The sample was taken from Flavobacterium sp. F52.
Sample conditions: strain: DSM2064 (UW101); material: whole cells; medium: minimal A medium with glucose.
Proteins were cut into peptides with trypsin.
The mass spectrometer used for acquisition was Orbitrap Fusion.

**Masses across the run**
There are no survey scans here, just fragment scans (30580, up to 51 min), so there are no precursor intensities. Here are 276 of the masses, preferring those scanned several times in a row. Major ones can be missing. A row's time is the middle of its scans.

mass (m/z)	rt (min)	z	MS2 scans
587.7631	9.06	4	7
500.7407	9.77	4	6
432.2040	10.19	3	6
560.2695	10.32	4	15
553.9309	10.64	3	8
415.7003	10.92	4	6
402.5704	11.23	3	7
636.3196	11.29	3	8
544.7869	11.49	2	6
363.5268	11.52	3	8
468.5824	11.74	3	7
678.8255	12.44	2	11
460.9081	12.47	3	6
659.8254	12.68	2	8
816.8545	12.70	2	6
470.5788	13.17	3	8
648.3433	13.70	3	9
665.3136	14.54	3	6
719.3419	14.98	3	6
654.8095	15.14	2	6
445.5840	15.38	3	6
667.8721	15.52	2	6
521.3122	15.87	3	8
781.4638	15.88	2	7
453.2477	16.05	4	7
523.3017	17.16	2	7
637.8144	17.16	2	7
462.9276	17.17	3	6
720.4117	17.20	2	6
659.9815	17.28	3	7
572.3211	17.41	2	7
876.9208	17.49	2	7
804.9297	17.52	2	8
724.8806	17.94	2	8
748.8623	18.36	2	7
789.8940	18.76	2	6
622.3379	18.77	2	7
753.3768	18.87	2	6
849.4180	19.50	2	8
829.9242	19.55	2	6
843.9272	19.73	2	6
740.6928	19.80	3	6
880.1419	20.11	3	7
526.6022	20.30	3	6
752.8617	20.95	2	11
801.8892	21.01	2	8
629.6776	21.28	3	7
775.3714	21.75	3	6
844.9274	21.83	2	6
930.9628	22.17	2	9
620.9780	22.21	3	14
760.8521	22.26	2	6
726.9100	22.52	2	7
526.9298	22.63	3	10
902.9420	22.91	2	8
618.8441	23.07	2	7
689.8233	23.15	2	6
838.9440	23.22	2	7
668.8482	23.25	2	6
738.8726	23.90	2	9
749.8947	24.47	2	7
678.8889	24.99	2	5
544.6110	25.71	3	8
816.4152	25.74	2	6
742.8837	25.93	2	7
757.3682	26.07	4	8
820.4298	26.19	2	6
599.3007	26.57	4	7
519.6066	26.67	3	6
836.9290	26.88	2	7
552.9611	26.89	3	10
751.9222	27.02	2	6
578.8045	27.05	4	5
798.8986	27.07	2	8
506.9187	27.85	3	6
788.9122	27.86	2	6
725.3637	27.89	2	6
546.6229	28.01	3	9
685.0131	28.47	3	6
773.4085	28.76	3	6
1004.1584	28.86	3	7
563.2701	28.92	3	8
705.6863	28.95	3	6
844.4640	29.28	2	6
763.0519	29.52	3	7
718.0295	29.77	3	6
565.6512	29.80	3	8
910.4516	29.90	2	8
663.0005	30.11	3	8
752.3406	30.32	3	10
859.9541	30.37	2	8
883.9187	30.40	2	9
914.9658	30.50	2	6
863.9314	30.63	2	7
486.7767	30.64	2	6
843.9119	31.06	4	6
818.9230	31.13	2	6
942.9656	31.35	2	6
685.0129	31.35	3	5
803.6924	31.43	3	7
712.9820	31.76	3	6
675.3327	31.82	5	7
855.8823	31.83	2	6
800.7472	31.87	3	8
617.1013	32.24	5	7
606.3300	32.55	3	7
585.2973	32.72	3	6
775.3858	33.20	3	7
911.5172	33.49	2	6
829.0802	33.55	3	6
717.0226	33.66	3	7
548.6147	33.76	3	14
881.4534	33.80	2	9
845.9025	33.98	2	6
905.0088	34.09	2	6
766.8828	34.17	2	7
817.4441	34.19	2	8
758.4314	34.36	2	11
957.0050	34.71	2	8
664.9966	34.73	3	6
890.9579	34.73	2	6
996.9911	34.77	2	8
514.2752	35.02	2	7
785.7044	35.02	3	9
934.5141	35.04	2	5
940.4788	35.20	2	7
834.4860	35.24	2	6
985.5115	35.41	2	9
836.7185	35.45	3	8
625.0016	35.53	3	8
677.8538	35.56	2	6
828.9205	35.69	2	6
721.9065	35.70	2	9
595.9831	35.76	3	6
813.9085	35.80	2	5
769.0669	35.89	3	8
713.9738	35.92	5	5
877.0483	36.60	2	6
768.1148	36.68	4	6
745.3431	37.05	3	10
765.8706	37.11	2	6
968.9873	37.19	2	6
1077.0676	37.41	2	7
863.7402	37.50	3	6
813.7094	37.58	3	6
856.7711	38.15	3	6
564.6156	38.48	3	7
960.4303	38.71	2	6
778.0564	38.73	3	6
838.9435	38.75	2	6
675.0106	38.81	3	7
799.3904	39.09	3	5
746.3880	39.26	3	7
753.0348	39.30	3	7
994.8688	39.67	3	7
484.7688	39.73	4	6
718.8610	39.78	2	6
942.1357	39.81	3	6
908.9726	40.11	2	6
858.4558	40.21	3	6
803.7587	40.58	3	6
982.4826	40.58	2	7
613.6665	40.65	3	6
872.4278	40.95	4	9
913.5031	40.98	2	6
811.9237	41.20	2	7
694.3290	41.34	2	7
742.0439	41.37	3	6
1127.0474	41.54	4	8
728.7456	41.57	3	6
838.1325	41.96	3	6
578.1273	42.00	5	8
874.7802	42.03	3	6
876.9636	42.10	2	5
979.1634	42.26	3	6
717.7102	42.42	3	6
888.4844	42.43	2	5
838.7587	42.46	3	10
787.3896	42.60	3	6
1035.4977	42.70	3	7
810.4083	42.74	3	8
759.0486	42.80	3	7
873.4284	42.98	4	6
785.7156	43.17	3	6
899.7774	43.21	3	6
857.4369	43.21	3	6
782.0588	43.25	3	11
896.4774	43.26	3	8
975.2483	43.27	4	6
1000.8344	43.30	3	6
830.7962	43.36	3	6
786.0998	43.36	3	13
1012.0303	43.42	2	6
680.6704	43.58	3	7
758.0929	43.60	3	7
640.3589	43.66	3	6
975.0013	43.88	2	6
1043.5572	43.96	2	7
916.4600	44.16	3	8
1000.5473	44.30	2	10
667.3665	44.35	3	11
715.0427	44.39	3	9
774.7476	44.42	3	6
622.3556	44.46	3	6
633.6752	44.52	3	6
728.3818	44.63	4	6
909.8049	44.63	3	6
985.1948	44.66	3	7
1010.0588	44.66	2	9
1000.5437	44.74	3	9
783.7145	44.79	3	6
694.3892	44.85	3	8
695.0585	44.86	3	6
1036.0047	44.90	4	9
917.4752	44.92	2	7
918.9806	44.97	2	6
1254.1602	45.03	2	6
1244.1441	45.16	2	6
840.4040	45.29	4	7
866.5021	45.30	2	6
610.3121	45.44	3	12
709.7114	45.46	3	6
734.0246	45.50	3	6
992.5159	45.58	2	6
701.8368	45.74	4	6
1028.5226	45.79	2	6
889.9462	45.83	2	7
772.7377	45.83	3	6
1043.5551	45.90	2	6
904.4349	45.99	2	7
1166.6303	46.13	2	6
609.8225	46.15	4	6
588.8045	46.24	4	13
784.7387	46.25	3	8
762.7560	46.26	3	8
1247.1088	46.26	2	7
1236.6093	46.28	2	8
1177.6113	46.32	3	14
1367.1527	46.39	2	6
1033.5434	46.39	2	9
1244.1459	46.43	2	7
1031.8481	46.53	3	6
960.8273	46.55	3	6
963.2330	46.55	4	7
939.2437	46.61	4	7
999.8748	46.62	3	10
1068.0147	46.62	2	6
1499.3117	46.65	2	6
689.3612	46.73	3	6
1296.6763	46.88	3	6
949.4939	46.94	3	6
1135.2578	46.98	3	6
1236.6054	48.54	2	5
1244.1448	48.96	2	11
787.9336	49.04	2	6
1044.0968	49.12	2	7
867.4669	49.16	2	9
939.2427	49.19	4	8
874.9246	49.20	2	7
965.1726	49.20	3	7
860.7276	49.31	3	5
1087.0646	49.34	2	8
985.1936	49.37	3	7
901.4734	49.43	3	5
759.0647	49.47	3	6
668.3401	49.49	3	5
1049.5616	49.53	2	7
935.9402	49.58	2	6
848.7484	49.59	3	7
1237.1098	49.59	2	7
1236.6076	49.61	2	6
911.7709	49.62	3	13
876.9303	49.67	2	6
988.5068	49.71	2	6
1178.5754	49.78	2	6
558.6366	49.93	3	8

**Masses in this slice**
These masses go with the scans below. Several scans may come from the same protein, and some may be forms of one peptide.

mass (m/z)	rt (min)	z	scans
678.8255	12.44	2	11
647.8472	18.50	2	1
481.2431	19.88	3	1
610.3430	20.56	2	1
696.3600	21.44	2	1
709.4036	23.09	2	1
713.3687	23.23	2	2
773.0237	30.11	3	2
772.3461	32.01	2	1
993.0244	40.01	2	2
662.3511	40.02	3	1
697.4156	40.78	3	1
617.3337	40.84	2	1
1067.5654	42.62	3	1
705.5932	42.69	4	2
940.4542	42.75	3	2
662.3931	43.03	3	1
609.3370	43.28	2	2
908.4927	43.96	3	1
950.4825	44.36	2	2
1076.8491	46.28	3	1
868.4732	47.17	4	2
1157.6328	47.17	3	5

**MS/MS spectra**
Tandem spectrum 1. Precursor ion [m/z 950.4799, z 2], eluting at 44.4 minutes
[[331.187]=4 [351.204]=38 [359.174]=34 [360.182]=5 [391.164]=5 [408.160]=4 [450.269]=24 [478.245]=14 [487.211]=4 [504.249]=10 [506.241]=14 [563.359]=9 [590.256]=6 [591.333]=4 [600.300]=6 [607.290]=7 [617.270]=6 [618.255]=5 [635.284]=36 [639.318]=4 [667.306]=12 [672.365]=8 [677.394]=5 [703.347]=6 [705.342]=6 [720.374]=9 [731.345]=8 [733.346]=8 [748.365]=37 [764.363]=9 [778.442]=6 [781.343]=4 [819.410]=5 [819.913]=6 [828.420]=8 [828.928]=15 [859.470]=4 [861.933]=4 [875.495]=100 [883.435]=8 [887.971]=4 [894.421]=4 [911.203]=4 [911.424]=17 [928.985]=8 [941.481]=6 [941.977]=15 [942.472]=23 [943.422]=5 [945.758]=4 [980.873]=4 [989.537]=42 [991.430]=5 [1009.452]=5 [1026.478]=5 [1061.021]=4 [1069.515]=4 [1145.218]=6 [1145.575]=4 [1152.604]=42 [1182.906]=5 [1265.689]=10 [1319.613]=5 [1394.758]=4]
Top candidate: MLNFELYNPTNLVFGK (99%)
Interpreted peaks: 351.204 is y3, 450.269 is y4, 563.359 is y5, 677.394 is y6, 778.442 is y7, 875.495 is y8, 989.537 is y9, 1152.604 is y10, 1265.689 is y11, 828.420 is y14++, 359.174 is b3, 506.241 is b4, 635.284 is b5, 748.365 is b6, 911.424 is b7, 819.410 is y14-H2O++, 819.913 is y14-NH3++, 617.270 is b5-H2O, 618.255 is b5-NH3, 731.345 is b6-NH3, 1319.613 is b11-H2O, 478.245 is a4, 607.290 is a5, 720.374 is a6, 883.435 is a7, 941.481 is parent-H2O++, 941.977 is parent-NH3++, 672.365 is internal-PTNLVF, 828.928 is y14++ isotope, 942.472 is parent-NH3++ isotope

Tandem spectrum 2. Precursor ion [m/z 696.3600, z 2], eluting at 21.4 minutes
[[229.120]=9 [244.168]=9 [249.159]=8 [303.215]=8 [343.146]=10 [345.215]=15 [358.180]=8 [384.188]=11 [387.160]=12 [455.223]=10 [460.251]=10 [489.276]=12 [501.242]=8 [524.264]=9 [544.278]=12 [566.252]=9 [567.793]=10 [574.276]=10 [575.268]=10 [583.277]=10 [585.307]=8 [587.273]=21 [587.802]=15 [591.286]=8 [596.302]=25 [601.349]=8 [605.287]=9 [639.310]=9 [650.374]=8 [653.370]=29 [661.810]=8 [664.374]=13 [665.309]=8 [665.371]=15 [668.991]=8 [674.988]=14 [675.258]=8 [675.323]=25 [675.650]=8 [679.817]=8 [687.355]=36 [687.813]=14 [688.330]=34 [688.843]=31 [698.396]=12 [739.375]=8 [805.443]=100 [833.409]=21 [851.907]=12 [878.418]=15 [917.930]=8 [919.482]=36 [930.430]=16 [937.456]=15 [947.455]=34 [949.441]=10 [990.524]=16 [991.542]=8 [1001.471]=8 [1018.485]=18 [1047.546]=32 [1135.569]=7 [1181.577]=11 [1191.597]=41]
Top candidate: SIGSGANPYTVTPK (99%)
Interpreted peaks: 244.168 is y2, 345.215 is y3, 805.443 is y7, 919.482 is y8, 460.251 is y8++, 990.524 is y9, 1047.546 is y10, 567.793 is y11++, 1191.597 is y12, 596.302 is y12++, 587.273 is b7, 384.188 is b5-H2O, 455.223 is b6-H2O, 930.430 is b10-H2O, 687.355 is parent-H2O++

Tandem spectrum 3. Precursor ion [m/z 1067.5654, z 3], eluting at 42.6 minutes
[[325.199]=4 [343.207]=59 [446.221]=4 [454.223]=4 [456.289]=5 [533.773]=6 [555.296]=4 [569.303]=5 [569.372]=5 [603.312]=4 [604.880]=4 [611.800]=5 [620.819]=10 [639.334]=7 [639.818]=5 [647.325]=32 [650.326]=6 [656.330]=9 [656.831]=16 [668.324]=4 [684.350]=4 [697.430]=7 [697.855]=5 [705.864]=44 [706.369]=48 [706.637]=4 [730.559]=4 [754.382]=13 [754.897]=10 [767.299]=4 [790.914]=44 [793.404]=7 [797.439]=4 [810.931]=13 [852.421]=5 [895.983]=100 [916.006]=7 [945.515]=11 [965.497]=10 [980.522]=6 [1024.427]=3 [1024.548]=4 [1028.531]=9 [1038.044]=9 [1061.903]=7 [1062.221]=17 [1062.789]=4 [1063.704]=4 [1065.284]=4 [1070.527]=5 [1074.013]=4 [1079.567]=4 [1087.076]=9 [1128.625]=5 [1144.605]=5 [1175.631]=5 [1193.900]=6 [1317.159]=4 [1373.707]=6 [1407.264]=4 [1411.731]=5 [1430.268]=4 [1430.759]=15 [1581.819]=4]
Top candidate: AYDKFNILTSSAVPLPIENVDTDQIIPAR (99%)
Interpreted peaks: 343.207 is y3, 456.289 is y4, 569.372 is y5, 697.430 is y6, 1028.531 is y9, 790.914 is y14++, 895.983 is y16++, 945.515 is y17++, 1024.548 is y19++, 852.421 is b7, 965.497 is b8, 533.773 is b9++, 620.819 is b11++, 656.330 is b12++, 705.864 is b13++, 754.382 is b14++, 810.931 is b15++, 916.006 is b17++, 980.522 is b18++, 1087.076 is b20++, 325.199 is y3-H2O, 555.296 is y10-H2O++, 611.800 is b11-H2O++, 647.325 is b12-H2O++, 668.324 is internal-PIENVD, 706.369 is b13++ isotope

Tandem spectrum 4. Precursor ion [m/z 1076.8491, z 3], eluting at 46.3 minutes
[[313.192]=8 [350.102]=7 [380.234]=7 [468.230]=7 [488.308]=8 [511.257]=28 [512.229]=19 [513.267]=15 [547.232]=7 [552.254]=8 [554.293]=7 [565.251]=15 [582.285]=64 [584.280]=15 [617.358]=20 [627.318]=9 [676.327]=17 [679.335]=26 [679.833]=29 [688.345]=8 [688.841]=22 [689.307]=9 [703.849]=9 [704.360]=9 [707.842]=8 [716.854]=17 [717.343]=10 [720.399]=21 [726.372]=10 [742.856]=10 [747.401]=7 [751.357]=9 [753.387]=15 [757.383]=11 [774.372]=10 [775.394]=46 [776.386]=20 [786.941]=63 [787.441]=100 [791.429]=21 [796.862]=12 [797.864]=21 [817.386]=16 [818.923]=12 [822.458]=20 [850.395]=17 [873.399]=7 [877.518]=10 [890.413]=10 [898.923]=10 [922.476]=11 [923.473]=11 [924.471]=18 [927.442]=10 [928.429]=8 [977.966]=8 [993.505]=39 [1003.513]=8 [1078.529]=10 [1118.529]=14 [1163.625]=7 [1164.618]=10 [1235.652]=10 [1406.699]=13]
Top candidate: unknown

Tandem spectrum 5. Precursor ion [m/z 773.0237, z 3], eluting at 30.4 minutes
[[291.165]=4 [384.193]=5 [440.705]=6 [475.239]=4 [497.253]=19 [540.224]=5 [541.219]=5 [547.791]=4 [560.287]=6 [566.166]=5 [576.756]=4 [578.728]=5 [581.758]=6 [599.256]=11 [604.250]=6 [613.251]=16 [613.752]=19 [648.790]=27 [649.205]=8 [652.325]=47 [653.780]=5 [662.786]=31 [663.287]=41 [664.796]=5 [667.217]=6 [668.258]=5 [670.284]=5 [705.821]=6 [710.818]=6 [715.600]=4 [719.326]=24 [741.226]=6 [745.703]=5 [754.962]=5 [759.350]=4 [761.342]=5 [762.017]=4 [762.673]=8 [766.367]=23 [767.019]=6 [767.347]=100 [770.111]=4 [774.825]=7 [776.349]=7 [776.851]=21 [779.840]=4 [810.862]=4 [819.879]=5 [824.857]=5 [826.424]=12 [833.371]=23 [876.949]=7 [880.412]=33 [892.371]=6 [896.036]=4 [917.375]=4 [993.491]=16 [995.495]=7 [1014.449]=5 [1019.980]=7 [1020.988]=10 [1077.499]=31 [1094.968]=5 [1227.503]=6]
Top candidate: YN[Deamidated]GDDTPKADFVLNNPTYSGK (98%)
Interpreted peaks: 291.165 is y3, 652.325 is y6, 766.367 is y7, 880.412 is y8, 440.705 is y8++, 993.491 is y9, 497.253 is y9++, 1019.980 is y19++, 1077.499 is y20++, 566.166 is b5, 667.217 is b6, 892.371 is b8, 613.251 is b11++, 662.786 is b12++, 719.326 is b13++, 776.349 is b14++, 833.371 is b15++, 649.205 is b6-H2O, 604.250 is b11-H2O++, 653.780 is b12-H2O++, 710.818 is b13-NH3++, 824.857 is b15-NH3++, 767.019 is parent-H2O+++, 767.347 is parent-NH3+++, 613.752 is b11++ isotope, 663.287 is b12++ isotope

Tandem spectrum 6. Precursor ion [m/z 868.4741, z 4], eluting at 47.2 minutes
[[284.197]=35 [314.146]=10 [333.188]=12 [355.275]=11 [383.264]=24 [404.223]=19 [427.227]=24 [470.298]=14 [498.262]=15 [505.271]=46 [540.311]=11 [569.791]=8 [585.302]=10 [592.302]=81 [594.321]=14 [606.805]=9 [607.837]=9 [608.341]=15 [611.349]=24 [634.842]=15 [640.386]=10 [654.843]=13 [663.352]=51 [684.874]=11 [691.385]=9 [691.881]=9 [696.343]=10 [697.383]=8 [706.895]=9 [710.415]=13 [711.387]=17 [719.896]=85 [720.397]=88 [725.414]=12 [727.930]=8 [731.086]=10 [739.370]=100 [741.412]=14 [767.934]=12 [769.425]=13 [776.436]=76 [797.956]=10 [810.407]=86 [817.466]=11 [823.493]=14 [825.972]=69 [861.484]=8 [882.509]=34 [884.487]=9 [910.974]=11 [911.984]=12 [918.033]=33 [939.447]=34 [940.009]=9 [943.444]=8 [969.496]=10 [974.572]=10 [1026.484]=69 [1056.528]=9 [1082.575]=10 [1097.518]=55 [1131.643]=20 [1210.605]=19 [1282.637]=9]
Top candidate: GILVSGIEDKNAQLLVLAINQALASEAFSTAGTR (99%)
Interpreted peaks: 333.188 is y3, 404.223 is y4, 505.271 is y5, 592.302 is y6, 739.370 is y7, 810.407 is y8, 939.447 is y9, 1026.484 is y10, 1097.518 is y11, 1210.605 is y12, 910.974 is y18++, 284.197 is b3, 383.264 is b4, 470.298 is b5, 663.352 is b13++, 719.896 is b14++, 776.436 is b15++, 825.972 is b16++, 882.509 is b17++, 918.033 is b18++, 974.572 is b19++, 696.343 is y14-H2O++, 654.843 is b13-NH3++, 711.387 is b14-NH3++, 767.934 is b15-NH3++, 817.466 is b16-NH3++, 314.146 is internal-NAQ, 427.227 is internal-NAQL, 720.397 is b14++ isotope

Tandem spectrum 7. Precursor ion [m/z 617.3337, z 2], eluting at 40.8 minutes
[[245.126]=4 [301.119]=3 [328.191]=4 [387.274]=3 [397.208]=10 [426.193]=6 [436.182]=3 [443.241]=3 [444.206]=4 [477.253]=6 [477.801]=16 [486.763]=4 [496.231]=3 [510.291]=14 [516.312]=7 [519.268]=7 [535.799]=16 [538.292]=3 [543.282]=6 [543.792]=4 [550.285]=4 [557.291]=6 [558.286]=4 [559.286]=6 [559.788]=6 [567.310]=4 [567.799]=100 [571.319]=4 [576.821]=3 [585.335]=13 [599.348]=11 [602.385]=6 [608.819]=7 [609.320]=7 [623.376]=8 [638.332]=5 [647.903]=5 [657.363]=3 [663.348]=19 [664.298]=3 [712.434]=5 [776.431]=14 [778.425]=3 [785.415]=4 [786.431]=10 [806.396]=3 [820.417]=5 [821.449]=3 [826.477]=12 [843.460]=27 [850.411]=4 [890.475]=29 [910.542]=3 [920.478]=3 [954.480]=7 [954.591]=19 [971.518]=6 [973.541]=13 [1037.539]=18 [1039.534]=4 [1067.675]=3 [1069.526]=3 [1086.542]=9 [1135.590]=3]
Top candidate: VPFNLM[Oxidation]ELVR (99%)
Interpreted peaks: 387.274 is y3, 516.312 is y4, 663.348 is y5, 776.431 is y6, 890.475 is y7, 1037.539 is y8, 519.268 is y8++, 567.799 is y9++, 571.319 is b5, 599.348 is y5-CH4SO, 712.434 is y6-CH4SO, 826.477 is y7-CH4SO, 973.541 is y8-CH4SO, 535.799 is y9-CH4SO++, 559.286 is y9-NH3++, 585.335 is parent-CH4SO++, 608.819 is parent-NH3++, 559.788 is y9-NH3++ isotope, 609.320 is parent-NH3++ isotope

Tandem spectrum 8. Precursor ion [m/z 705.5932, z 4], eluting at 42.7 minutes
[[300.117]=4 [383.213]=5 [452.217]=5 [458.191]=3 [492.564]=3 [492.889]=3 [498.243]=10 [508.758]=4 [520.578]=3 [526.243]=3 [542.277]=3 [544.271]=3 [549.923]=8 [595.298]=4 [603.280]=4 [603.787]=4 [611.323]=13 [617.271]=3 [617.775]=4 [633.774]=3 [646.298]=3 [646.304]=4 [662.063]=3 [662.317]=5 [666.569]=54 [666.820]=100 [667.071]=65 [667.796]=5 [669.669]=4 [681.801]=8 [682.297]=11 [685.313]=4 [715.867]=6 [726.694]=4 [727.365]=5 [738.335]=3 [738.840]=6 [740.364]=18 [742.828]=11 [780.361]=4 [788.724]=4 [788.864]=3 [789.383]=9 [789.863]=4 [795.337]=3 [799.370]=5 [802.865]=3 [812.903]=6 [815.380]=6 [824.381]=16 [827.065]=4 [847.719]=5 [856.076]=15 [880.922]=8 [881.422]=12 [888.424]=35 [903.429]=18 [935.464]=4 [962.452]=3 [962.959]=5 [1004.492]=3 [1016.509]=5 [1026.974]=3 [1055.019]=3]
Top candidate: GVPSDWATHMIGHELTALYEIDHAR (99%)
Interpreted peaks: 383.213 is y3, 498.243 is y4, 611.323 is y5, 740.364 is y6, 903.429 is y7, 452.217 is y7++, 1016.509 is y8, 508.758 is y8++, 544.271 is y9++, 715.867 is y12++, 812.903 is y14++, 542.277 is y14+++, 726.694 is y19+++, 788.724 is y20+++, 827.065 is y21+++, 856.076 is y22+++, 888.424 is y23+++, 666.569 is y23++++, 300.117 is internal-PSD, 666.820 is y23++++ isotope, 667.071 is y23++++ 2nd isotope

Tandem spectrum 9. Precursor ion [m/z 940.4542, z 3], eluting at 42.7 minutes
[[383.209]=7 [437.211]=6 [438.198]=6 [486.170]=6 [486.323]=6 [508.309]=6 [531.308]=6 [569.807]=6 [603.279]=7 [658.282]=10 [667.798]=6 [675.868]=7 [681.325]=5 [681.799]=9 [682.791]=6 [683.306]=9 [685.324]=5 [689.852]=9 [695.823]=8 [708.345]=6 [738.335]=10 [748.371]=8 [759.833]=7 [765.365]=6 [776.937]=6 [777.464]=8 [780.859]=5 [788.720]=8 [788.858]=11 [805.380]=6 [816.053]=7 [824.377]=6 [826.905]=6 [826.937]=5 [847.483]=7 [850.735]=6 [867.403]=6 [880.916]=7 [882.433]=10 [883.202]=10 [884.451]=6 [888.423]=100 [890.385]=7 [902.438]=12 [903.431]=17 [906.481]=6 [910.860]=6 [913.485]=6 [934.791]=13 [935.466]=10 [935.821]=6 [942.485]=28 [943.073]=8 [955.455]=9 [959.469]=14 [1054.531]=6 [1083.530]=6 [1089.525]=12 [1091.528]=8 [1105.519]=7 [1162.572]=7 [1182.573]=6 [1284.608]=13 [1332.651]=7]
Same neutral mass as scan 8, at another charge and at about the same time. Recurring here: scan 8's y3, y7 and y23+++.
Top candidate: GVPSDWATHMIGHELTALYEIDHAR (90%)
Interpreted peaks: 383.209 is y3, 903.431 is y7, 1089.525 is y19++, 1182.573 is y20++, 888.423 is y23+++, 759.833 is b14++, 902.438 is b17++, 438.198 is b5-H2O, 934.791 is parent-NH3+++

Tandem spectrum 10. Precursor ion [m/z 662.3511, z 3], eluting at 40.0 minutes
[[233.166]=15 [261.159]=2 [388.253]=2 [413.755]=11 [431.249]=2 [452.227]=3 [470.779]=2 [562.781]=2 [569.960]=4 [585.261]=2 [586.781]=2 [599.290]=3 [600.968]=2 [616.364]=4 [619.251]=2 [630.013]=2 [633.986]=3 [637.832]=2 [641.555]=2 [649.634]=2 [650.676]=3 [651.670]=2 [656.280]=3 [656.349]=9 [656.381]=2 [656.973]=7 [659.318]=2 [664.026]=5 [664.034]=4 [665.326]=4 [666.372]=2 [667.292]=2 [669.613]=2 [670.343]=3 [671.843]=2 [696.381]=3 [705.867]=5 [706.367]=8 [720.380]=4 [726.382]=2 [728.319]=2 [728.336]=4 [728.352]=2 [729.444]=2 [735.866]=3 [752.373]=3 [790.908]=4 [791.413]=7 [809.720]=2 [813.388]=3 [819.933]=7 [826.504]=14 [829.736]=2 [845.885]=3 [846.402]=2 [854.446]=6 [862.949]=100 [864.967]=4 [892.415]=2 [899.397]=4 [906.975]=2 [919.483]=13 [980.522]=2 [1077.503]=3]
Top candidate: FISGAVHFEGNPIDILQK (90%)
Interpreted peaks: 388.253 is y3, 616.364 is y5, 729.444 is y6, 826.504 is y7, 413.755 is y7++, 470.779 is y8++, 705.867 is y12++, 862.949 is y16++, 919.483 is y17++, 261.159 is b2, 980.522 is y9-NH3, 854.446 is y16-NH3++, 233.166 is a2, 656.349 is parent-H2O+++, 706.367 is y12++ isotope

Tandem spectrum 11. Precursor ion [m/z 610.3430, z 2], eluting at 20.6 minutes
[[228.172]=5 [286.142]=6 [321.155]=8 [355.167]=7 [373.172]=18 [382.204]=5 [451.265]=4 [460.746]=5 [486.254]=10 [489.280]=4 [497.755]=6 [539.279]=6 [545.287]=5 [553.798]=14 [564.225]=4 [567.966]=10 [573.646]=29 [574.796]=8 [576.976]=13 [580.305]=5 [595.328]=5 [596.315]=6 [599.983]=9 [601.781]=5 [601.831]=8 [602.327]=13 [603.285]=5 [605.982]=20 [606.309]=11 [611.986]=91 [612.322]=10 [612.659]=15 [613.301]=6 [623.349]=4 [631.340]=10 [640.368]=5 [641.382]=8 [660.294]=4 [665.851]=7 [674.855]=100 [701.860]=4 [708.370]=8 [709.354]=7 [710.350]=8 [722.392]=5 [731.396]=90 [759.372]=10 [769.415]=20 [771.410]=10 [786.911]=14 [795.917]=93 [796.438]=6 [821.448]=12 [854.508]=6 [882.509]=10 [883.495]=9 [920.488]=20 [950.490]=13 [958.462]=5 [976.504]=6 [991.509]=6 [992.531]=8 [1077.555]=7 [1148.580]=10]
Top candidate: IREIQEIYR (90%)
Interpreted peaks: 451.265 is y3, 580.305 is y4, 708.370 is y5, 821.448 is y6, 950.490 is y7, 553.798 is y8++, 640.368 is b5, 769.415 is b6, 882.509 is b7, 321.155 is y2-NH3, 545.287 is y8-NH3++, 382.204 is b3-NH3, 623.349 is b5-NH3, 854.508 is a7, 601.831 is parent-NH3++

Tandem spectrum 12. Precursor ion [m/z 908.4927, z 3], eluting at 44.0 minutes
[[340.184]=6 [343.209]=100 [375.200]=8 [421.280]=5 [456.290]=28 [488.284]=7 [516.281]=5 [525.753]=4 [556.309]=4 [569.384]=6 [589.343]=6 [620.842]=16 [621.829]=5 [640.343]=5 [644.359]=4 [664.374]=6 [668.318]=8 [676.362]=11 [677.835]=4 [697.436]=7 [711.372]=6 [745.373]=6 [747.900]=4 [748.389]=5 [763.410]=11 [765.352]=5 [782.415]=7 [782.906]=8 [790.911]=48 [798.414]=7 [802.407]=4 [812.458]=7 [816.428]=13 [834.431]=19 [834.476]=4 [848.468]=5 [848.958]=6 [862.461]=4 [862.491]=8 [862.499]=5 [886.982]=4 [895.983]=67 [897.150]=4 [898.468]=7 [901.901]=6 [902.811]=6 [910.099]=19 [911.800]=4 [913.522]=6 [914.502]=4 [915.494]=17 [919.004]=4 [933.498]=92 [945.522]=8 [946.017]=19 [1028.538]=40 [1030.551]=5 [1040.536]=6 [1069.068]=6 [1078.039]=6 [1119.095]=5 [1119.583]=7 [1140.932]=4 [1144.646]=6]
Relative to scan 3, this peptide measures about 477.22 Da lighter. The peaks in common include that scan's y3, y4, y5, y6, y9, y14++, y16++ and y17++. Moved by the same mass: that scan's b7 to 375.200 (b3 here), b8 to 488.284 (b4 here).
Top candidate: FNILTSSAVPLPIENVDTDQIIPAR (99%)
Interpreted peaks: 343.209 is y3, 456.290 is y4, 569.384 is y5, 697.436 is y6, 812.458 is y7, 913.522 is y8, 1028.538 is y9, 790.911 is y14++, 895.983 is y16++, 945.522 is y17++, 375.200 is b3, 488.284 is b4, 589.343 is b5, 676.362 is b6, 834.431 is b8, 933.498 is b9, 1030.551 is b10, 782.415 is y14-NH3++, 886.982 is y16-H2O++, 816.428 is b8-H2O, 915.494 is b9-H2O, 902.811 is parent-NH3+++, 340.184 is internal-PIE, 421.280 is internal-PLPI, 668.318 is internal-PIENVD

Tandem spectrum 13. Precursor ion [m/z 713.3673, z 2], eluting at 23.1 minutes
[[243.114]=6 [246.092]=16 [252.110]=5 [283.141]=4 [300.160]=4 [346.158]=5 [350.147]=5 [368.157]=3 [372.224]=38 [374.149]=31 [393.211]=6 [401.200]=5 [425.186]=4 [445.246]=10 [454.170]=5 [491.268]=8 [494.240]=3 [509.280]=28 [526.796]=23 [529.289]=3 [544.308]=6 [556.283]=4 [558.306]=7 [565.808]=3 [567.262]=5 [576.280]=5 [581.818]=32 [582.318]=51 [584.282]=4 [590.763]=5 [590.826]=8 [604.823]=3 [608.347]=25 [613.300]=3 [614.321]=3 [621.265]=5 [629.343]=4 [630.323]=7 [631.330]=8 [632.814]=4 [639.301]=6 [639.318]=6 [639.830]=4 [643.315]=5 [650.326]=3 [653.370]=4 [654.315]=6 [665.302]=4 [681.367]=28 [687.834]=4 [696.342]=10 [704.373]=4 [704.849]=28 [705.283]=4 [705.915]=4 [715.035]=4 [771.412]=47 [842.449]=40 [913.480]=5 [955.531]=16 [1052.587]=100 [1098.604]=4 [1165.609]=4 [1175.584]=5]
Top candidate: MNQPLAYVHPGAK (99%)
Interpreted peaks: 372.224 is y4, 509.280 is y5, 608.347 is y6, 771.412 is y7, 842.449 is y8, 955.531 is y9, 1052.587 is y10, 526.796 is y10++, 590.826 is y11++, 246.092 is b2, 374.149 is b3, 584.282 is b5, 576.280 is b10++, 582.318 is y11-NH3++, 454.170 is b4-NH3, 567.262 is b5-NH3, 346.158 is a3, 704.849 is parent-NH3++, 445.246 is internal-PLAY, 544.308 is internal-PLAYV, 681.367 is internal-PLAYVH

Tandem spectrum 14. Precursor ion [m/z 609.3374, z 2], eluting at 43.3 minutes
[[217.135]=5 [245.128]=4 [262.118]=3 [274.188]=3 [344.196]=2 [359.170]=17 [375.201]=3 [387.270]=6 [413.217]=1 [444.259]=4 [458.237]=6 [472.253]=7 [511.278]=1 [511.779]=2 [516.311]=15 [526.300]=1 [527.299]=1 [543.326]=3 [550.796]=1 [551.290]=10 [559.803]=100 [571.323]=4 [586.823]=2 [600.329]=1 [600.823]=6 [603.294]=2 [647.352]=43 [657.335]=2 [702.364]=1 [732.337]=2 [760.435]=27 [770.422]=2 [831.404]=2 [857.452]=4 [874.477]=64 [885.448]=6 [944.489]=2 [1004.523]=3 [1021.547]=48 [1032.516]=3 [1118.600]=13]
Against scan 7, the neutral mass is about 15.99 Da lighter. Recurring here: that scan's b5, y3 and y4. Moved by the same mass, divided by the ion's charge: that scan's y5 to 647.352, y6 to 760.435, y7 to 874.477, y8 to 1021.547, y8++ to 511.278.
Top candidate: VPFNLMELVR (99%)
Interpreted peaks: 274.188 is y2, 387.270 is y3, 516.311 is y4, 647.352 is y5, 760.435 is y6, 874.477 is y7, 1021.547 is y8, 511.278 is y8++, 1118.600 is y9, 559.803 is y9++, 344.196 is b3, 458.237 is b4, 571.323 is b5, 702.364 is b6, 831.404 is b7, 944.489 is b8, 857.452 is y7-NH3, 1004.523 is y8-NH3, 550.796 is y9-H2O++, 551.290 is y9-NH3++, 543.326 is a5, 600.329 is parent-H2O++, 600.823 is parent-NH3++, 245.128 is internal-PF, 262.118 is internal-FN, 359.170 is internal-PFN, 375.201 is internal-FNL, 472.253 is internal-PFNL, 603.294 is internal-PFNLM, 732.337 is internal-PFNLME, 511.779 is y8++ isotope

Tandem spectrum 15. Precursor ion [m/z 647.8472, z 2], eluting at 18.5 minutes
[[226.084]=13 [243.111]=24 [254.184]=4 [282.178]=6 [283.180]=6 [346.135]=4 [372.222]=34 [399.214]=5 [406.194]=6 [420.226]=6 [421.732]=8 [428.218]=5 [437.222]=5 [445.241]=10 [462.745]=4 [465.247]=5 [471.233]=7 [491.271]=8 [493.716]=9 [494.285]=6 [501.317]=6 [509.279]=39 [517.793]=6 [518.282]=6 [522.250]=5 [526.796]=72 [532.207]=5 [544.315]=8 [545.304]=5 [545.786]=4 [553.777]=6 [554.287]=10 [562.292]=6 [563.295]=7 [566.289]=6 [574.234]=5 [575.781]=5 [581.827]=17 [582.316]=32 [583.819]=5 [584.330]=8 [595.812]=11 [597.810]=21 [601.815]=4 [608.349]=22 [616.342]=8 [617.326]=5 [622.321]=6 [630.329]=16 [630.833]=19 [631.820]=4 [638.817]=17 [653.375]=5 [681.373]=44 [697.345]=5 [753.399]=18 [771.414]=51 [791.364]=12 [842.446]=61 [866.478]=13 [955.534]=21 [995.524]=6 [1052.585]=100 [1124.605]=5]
Compared with scan 13, this peptide measures about 131.04 Da lighter. Shared peaks include that scan's y4, y5, y6, y7, y8, y9, y10 and y10++. Shifted by that mass: that scan's b3 to 243.111 (b2 here).
Top candidate: NQPLAYVHPGAK (99%)
Interpreted peaks: 372.222 is y4, 509.279 is y5, 608.349 is y6, 771.414 is y7, 842.446 is y8, 421.732 is y8++, 955.534 is y9, 1052.585 is y10, 526.796 is y10++, 243.111 is b2, 518.282 is y10-NH3++, 582.316 is y11-NH3++, 226.084 is b2-NH3, 566.289 is b11-NH3++, 282.178 is internal-PLA, 445.241 is internal-PLAY, 471.233 is internal-AYVH, 681.373 is internal-PLAYVH

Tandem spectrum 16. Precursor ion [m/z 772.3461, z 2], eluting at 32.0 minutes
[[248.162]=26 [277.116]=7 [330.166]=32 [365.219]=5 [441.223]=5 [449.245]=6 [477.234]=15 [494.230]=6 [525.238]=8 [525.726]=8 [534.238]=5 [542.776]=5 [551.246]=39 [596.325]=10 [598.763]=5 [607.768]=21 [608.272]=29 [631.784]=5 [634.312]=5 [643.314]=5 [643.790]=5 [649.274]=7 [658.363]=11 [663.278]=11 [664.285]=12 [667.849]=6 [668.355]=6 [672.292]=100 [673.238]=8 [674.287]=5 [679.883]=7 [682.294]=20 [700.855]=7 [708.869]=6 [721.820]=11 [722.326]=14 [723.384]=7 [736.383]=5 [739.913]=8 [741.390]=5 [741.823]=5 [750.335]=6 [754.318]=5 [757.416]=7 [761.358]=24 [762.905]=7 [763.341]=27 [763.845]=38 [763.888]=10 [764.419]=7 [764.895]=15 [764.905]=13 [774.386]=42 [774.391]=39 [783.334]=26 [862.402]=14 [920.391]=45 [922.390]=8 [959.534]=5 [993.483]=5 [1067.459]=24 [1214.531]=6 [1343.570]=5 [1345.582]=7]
Top candidate: TVEFFHTMGMDTK (99%)
Interpreted peaks: 248.162 is y2, 494.230 is y4, 551.246 is y5, 682.294 is y6, 783.334 is y7, 920.391 is y8, 1067.459 is y9, 534.238 is y9++, 1214.531 is y10, 607.768 is y10++, 1343.570 is y11, 672.292 is y11++, 721.820 is y12++, 330.166 is b3, 477.234 is b4, 761.358 is b6, 862.402 is b7, 664.285 is y6-H2O, 525.238 is y9-H2O++, 525.726 is y9-NH3++, 598.763 is y10-H2O++, 663.278 is y11-H2O++, 763.341 is parent-H2O++, 763.845 is parent-NH3++, 277.116 is internal-EF, 608.272 is y10++ isotope, 722.326 is y12++ isotope

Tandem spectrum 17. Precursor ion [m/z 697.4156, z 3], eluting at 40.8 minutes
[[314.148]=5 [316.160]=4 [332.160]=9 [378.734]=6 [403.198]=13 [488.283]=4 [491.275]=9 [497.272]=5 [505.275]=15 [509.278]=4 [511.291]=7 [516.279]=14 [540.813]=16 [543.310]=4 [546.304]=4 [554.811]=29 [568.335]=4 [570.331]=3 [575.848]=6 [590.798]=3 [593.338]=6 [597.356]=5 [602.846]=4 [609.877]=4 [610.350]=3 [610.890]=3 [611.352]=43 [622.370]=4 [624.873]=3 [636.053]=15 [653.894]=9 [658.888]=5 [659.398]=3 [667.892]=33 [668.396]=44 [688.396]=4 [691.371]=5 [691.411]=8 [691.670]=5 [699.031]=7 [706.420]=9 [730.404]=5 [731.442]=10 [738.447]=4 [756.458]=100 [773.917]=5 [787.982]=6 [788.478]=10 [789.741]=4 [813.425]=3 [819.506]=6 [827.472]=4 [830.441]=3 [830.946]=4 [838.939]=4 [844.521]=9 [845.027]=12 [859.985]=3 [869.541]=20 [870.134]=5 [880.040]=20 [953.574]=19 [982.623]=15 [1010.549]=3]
Top candidate: SPFALIKDHVLLPQASLLK (99%)
Interpreted peaks: 659.398 is y6, 756.458 is y7, 378.734 is y7++, 869.541 is y8, 982.623 is y9, 609.877 is y11++, 731.442 is y13++, 787.982 is y14++, 844.521 is y15++, 880.040 is y16++, 953.574 is y17++, 636.053 is y17+++, 332.160 is b3, 403.198 is b4, 516.279 is b5, 505.275 is b9++, 554.811 is b10++, 611.352 is b11++, 667.892 is b12++, 738.447 is y7-H2O, 314.148 is b3-H2O, 658.888 is b12-H2O++, 488.283 is a5, 691.411 is parent-H2O+++, 497.272 is internal-PQASL, 610.350 is internal-PQASLL, 668.396 is b12++ isotope, 788.478 is y14++ isotope, 845.027 is y15++ isotope

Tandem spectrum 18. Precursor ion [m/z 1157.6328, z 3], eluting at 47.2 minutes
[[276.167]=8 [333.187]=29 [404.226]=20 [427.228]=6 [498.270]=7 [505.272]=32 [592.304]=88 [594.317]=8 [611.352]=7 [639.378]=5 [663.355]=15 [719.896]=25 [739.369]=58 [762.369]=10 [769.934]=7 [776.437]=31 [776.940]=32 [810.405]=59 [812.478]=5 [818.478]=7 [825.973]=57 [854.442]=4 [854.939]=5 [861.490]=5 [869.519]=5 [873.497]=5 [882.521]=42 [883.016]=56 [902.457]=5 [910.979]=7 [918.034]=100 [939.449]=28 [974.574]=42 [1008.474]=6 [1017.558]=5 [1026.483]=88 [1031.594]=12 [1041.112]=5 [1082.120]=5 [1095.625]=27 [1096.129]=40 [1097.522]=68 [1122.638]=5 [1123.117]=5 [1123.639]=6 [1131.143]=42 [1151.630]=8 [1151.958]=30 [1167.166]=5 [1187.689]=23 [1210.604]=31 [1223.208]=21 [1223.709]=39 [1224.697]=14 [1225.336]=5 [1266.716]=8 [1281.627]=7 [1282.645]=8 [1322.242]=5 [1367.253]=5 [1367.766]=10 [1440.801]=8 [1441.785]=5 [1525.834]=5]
The same neutral mass as scan 6, in a different charge state and at about the same time. Recurring here: scan 6's y6, y7, y8, y9, y10, y11, y12 and y18++.
Top candidate: GILVSGIEDKNAQLLVLAINQALASEAFSTAGTR (99%)
Interpreted peaks: 276.167 is y2, 333.187 is y3, 404.226 is y4, 505.272 is y5, 592.304 is y6, 739.369 is y7, 810.405 is y8, 939.449 is y9, 1026.483 is y10, 1097.522 is y11, 1210.604 is y12, 1281.627 is y13, 762.369 is y15++, 854.442 is y17++, 910.979 is y18++, 663.355 is b13++, 719.896 is b14++, 776.437 is b15++, 825.973 is b16++, 882.521 is b17++, 918.034 is b18++, 974.574 is b19++, 1031.594 is b20++, 1095.625 is b21++, 1131.143 is b22++, 1187.689 is b23++, 1223.208 is b24++, 1266.716 is b25++, 1008.474 is y10-H2O, 902.457 is y18-NH3++, 498.270 is b10-NH3++, 873.497 is b17-H2O++, 1122.638 is b22-NH3++, 1322.242 is b26-H2O++, 1525.834 is b30-NH3++, 1151.630 is parent-H2O+++, 1151.958 is parent-NH3+++, 427.228 is internal-NAQL, 776.940 is b15++ isotope, 854.939 is y17++ isotope, 883.016 is b17++ isotope, 1096.129 is b21++ isotope, 1223.709 is b24++ isotope

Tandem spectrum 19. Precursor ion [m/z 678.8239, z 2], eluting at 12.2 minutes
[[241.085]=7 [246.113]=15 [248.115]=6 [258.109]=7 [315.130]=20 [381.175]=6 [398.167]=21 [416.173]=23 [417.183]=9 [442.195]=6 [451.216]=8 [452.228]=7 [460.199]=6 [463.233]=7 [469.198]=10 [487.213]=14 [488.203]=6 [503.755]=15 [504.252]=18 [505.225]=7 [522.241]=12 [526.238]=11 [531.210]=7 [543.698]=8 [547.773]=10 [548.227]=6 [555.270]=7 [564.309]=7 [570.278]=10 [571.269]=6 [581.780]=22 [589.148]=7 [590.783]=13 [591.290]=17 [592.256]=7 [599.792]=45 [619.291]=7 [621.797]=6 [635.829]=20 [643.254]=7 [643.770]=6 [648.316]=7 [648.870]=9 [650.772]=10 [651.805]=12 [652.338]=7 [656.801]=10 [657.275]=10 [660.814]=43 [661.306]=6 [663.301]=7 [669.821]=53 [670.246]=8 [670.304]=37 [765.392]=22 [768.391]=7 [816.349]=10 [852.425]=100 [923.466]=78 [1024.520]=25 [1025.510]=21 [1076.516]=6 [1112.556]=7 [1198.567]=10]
Top candidate: SASSTASTDTTLSK (90%)
Interpreted peaks: 765.392 is y7, 852.425 is y8, 923.466 is y9, 1024.520 is y10, 1198.567 is y12, 599.792 is y12++, 246.113 is b3, 505.225 is b6, 592.256 is b7, 503.755 is y10-H2O++, 504.252 is y10-NH3++, 547.773 is y11-NH3++, 590.783 is y12-H2O++, 591.290 is y12-NH3++, 315.130 is b4-H2O, 416.173 is b5-H2O, 487.213 is b6-H2O, 669.821 is parent-H2O++, 670.304 is parent-NH3++

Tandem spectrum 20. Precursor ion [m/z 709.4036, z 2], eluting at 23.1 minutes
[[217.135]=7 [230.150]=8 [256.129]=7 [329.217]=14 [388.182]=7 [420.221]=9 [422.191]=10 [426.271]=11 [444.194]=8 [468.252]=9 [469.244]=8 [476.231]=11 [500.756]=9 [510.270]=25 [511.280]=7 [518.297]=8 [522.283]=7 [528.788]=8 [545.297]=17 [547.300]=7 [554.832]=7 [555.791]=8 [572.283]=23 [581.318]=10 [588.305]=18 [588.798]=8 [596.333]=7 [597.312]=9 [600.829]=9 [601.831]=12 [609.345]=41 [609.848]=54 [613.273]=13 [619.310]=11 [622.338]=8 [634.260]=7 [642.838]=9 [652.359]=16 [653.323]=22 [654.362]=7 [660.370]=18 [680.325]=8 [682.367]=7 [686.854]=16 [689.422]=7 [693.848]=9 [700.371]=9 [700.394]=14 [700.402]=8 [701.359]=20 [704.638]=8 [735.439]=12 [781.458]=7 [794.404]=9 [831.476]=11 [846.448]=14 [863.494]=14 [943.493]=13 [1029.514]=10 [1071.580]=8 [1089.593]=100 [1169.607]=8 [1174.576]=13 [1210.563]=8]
Top candidate: unidentified

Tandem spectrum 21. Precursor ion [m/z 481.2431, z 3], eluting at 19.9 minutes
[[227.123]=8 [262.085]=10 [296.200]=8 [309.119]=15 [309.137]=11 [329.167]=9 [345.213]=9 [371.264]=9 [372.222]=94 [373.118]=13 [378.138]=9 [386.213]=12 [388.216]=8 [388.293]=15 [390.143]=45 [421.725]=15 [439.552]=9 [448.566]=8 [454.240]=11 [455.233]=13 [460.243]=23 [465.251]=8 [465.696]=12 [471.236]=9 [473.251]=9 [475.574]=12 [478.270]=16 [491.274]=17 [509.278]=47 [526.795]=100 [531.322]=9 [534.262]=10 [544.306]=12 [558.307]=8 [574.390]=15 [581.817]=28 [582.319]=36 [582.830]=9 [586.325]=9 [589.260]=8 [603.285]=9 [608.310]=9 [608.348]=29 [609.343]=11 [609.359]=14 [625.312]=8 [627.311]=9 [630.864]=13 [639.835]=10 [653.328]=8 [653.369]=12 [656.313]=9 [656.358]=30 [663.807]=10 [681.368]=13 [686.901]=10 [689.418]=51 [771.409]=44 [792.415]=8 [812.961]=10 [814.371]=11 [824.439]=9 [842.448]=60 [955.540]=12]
Relative to scan 13, the neutral mass is about 15.99 Da heavier. Recurring here: scan 13's y4, y5, y6, y7, y8, y9 and y10++. Shifted by that mass: that scan's b2 to 262.085, b3 to 390.143.
Top candidate: M[Oxidation]NQPLAYVHPGAK (99%)
Interpreted peaks: 372.222 is y4, 509.278 is y5, 608.348 is y6, 771.409 is y7, 386.213 is y7++, 842.448 is y8, 421.725 is y8++, 955.540 is y9, 478.270 is y9++, 526.795 is y10++, 262.085 is b2, 390.143 is b3, 582.319 is y11-NH3++, 373.118 is b3-NH3, 475.574 is parent-NH3+++, 471.236 is internal-AYVH, 544.306 is internal-PLAYV, 681.368 is internal-PLAYVH

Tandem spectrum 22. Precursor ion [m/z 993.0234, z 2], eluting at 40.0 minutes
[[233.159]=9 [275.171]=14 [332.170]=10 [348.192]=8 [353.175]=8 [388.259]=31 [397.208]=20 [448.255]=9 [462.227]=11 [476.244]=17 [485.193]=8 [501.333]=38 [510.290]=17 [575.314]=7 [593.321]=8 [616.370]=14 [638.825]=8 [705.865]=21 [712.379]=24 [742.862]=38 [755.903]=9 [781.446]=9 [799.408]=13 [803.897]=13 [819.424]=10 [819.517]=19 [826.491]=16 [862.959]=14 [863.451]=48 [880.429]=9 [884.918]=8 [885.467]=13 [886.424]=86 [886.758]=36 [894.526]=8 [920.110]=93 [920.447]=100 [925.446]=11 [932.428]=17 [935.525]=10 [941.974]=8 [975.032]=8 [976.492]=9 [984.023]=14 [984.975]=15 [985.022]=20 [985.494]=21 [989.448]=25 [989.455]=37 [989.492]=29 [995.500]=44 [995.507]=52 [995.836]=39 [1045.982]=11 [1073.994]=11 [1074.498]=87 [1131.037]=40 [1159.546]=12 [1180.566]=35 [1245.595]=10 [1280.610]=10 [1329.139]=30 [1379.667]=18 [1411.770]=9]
Same neutral mass as scan 10, in a different charge state and at about the same time. Shared peaks include that scan's y3, y5, y7, y12++ and y16++.
Top candidate: FISGAVHFEGNPIDILQK (99%)
Interpreted peaks: 275.171 is y2, 388.259 is y3, 501.333 is y4, 616.370 is y5, 826.491 is y7, 705.865 is y12++, 819.424 is y15++, 862.959 is y16++, 348.192 is b3, 476.244 is b5, 575.314 is b6, 712.379 is b7, 1159.546 is b11, 742.862 is b14++, 799.408 is b15++, 448.255 is a5, 984.023 is parent-H2O++

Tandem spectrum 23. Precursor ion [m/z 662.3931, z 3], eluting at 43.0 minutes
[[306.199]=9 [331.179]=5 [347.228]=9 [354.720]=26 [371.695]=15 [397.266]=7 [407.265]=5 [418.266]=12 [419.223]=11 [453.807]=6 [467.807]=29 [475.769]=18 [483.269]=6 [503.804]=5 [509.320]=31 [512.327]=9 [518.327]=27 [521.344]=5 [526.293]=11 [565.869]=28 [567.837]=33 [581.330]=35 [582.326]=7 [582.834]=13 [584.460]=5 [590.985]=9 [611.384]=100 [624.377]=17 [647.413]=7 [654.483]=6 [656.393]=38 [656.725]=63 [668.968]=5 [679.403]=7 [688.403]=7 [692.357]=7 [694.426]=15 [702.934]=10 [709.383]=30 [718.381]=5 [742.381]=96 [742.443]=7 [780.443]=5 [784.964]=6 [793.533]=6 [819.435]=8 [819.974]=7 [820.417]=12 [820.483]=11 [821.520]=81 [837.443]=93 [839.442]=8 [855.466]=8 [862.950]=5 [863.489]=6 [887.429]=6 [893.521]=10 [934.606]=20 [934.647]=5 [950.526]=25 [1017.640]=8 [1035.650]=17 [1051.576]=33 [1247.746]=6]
Top candidate: ERIVLPLLTIQQYALSK (99%)
Interpreted peaks: 347.228 is y3, 418.266 is y4, 581.330 is y5, 709.383 is y6, 837.443 is y7, 419.223 is y7++, 950.526 is y8, 475.769 is y8++, 1051.576 is y9, 526.293 is y9++, 582.834 is y10++, 611.384 is b5, 306.199 is b5++, 354.720 is b6++, 821.520 is b7, 934.606 is b8, 467.807 is b8++, 1035.650 is b9, 518.327 is b9++, 702.934 is b12++, 819.974 is b14++, 692.357 is y6-NH3, 819.435 is y7-H2O, 820.417 is y7-NH3, 679.403 is y12-NH3++, 784.964 is y14-H2O++, 1017.640 is b9-H2O, 509.320 is b9-H2O++, 565.869 is b10-H2O++, 694.426 is b12-NH3++, 656.393 is parent-H2O+++, 656.725 is parent-NH3+++

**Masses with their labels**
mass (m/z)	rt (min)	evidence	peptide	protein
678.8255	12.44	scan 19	SASSTASTDTTLSK	-
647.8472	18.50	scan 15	NQPLAYVHPGAK	Acyl-[acyl-carrier-protein]--UDP-N-acetylglucosamine O-acyltransferase (A0A1G5FWJ7)
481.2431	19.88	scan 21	M[Oxidation]NQPLAYVHPGAK	Acyl-[acyl-carrier-protein]--UDP-N-acetylglucosamine O-acyltransferase (A0A1G5FWJ7)
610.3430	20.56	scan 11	IREIQEIYR	Acyl-[acyl-carrier-protein]--UDP-N-acetylglucosamine O-acyltransferase (A0A1G5FWJ7)
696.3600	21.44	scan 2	SIGSGANPYTVTPK	-
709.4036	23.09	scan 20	unknown	-
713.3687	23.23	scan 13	MNQPLAYVHPGAK	Acyl-[acyl-carrier-protein]--UDP-N-acetylglucosamine O-acyltransferase (A0A1G5FWJ7)
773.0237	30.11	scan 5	YN[Deamidated]GDDTPKADFVLNNPTYSGK	3-isopropylmalate dehydratase (A0ABY0L8E2)
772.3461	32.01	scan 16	TVEFFHTMGMDTK	Iron-containing alcohol dehydrogenase (A0A444W0Q6)
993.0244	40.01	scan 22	FISGAVHFEGNPIDILQK	a variant or close relative of Iron-containing alcohol dehydrogenase (A0A444W0Q6)
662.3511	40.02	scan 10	FISGAVHFEGNPIDILQK	a variant or close relative of Iron-containing alcohol dehydrogenase (A0A444W0Q6)
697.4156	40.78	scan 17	SPFALIKDHVLLPQASLLK	-
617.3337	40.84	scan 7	VPFNLM[Oxidation]ELVR	-
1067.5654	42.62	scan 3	AYDKFNILTSSAVPLPIENVDTDQIIPAR	3-isopropylmalate dehydratase (A0ABY0L8E2)
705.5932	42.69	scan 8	GVPSDWATHMIGHELTALYEIDHAR	Iron-containing alcohol dehydrogenase (A0A444W0Q6)
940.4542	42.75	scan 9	GVPSDWATHMIGHELTALYEIDHAR	Iron-containing alcohol dehydrogenase (A0A444W0Q6)
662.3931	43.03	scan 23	ERIVLPLLTIQQYALSK	-
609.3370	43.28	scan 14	VPFNLMELVR	-
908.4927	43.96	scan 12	FNILTSSAVPLPIENVDTDQIIPAR	3-isopropylmalate dehydratase (A0ABY0L8E2)
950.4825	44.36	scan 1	MLNFELYNPTNLVFGK	Iron-containing alcohol dehydrogenase (A0A444W0Q6)
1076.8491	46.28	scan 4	unknown	-
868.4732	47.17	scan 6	GILVSGIEDKNAQLLVLAINQALASEAFSTAGTR	-
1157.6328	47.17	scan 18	GILVSGIEDKNAQLLVLAINQALASEAFSTAGTR	-

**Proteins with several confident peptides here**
- Scans 1, 8, 9, 10, 16 and 22: 4 peptides of Iron-containing alcohol dehydrogenase (NU08_1747, A0A444W0Q6, Flavobacterium anhuiense) or of its close relatives.
- Scans 3, 5 and 12: 3 peptides of 3-isopropylmalate dehydratase (SAMN02927916_0628, A0ABY0L8E2, Flavobacterium anhuiense). These scans cover residues 2-30 and 50-70 of its 198 residues.
- Scans 11, 13, 15 and 21: 3 peptides of Acyl-[acyl-carrier-protein]--UDP-N-acetylglucosamine O-acyltransferase (lpxA_2, A0A1G5FWJ7, Flavobacterium anhuiense). These scans cover residues 1-13 and 205-213 of its 261 residues.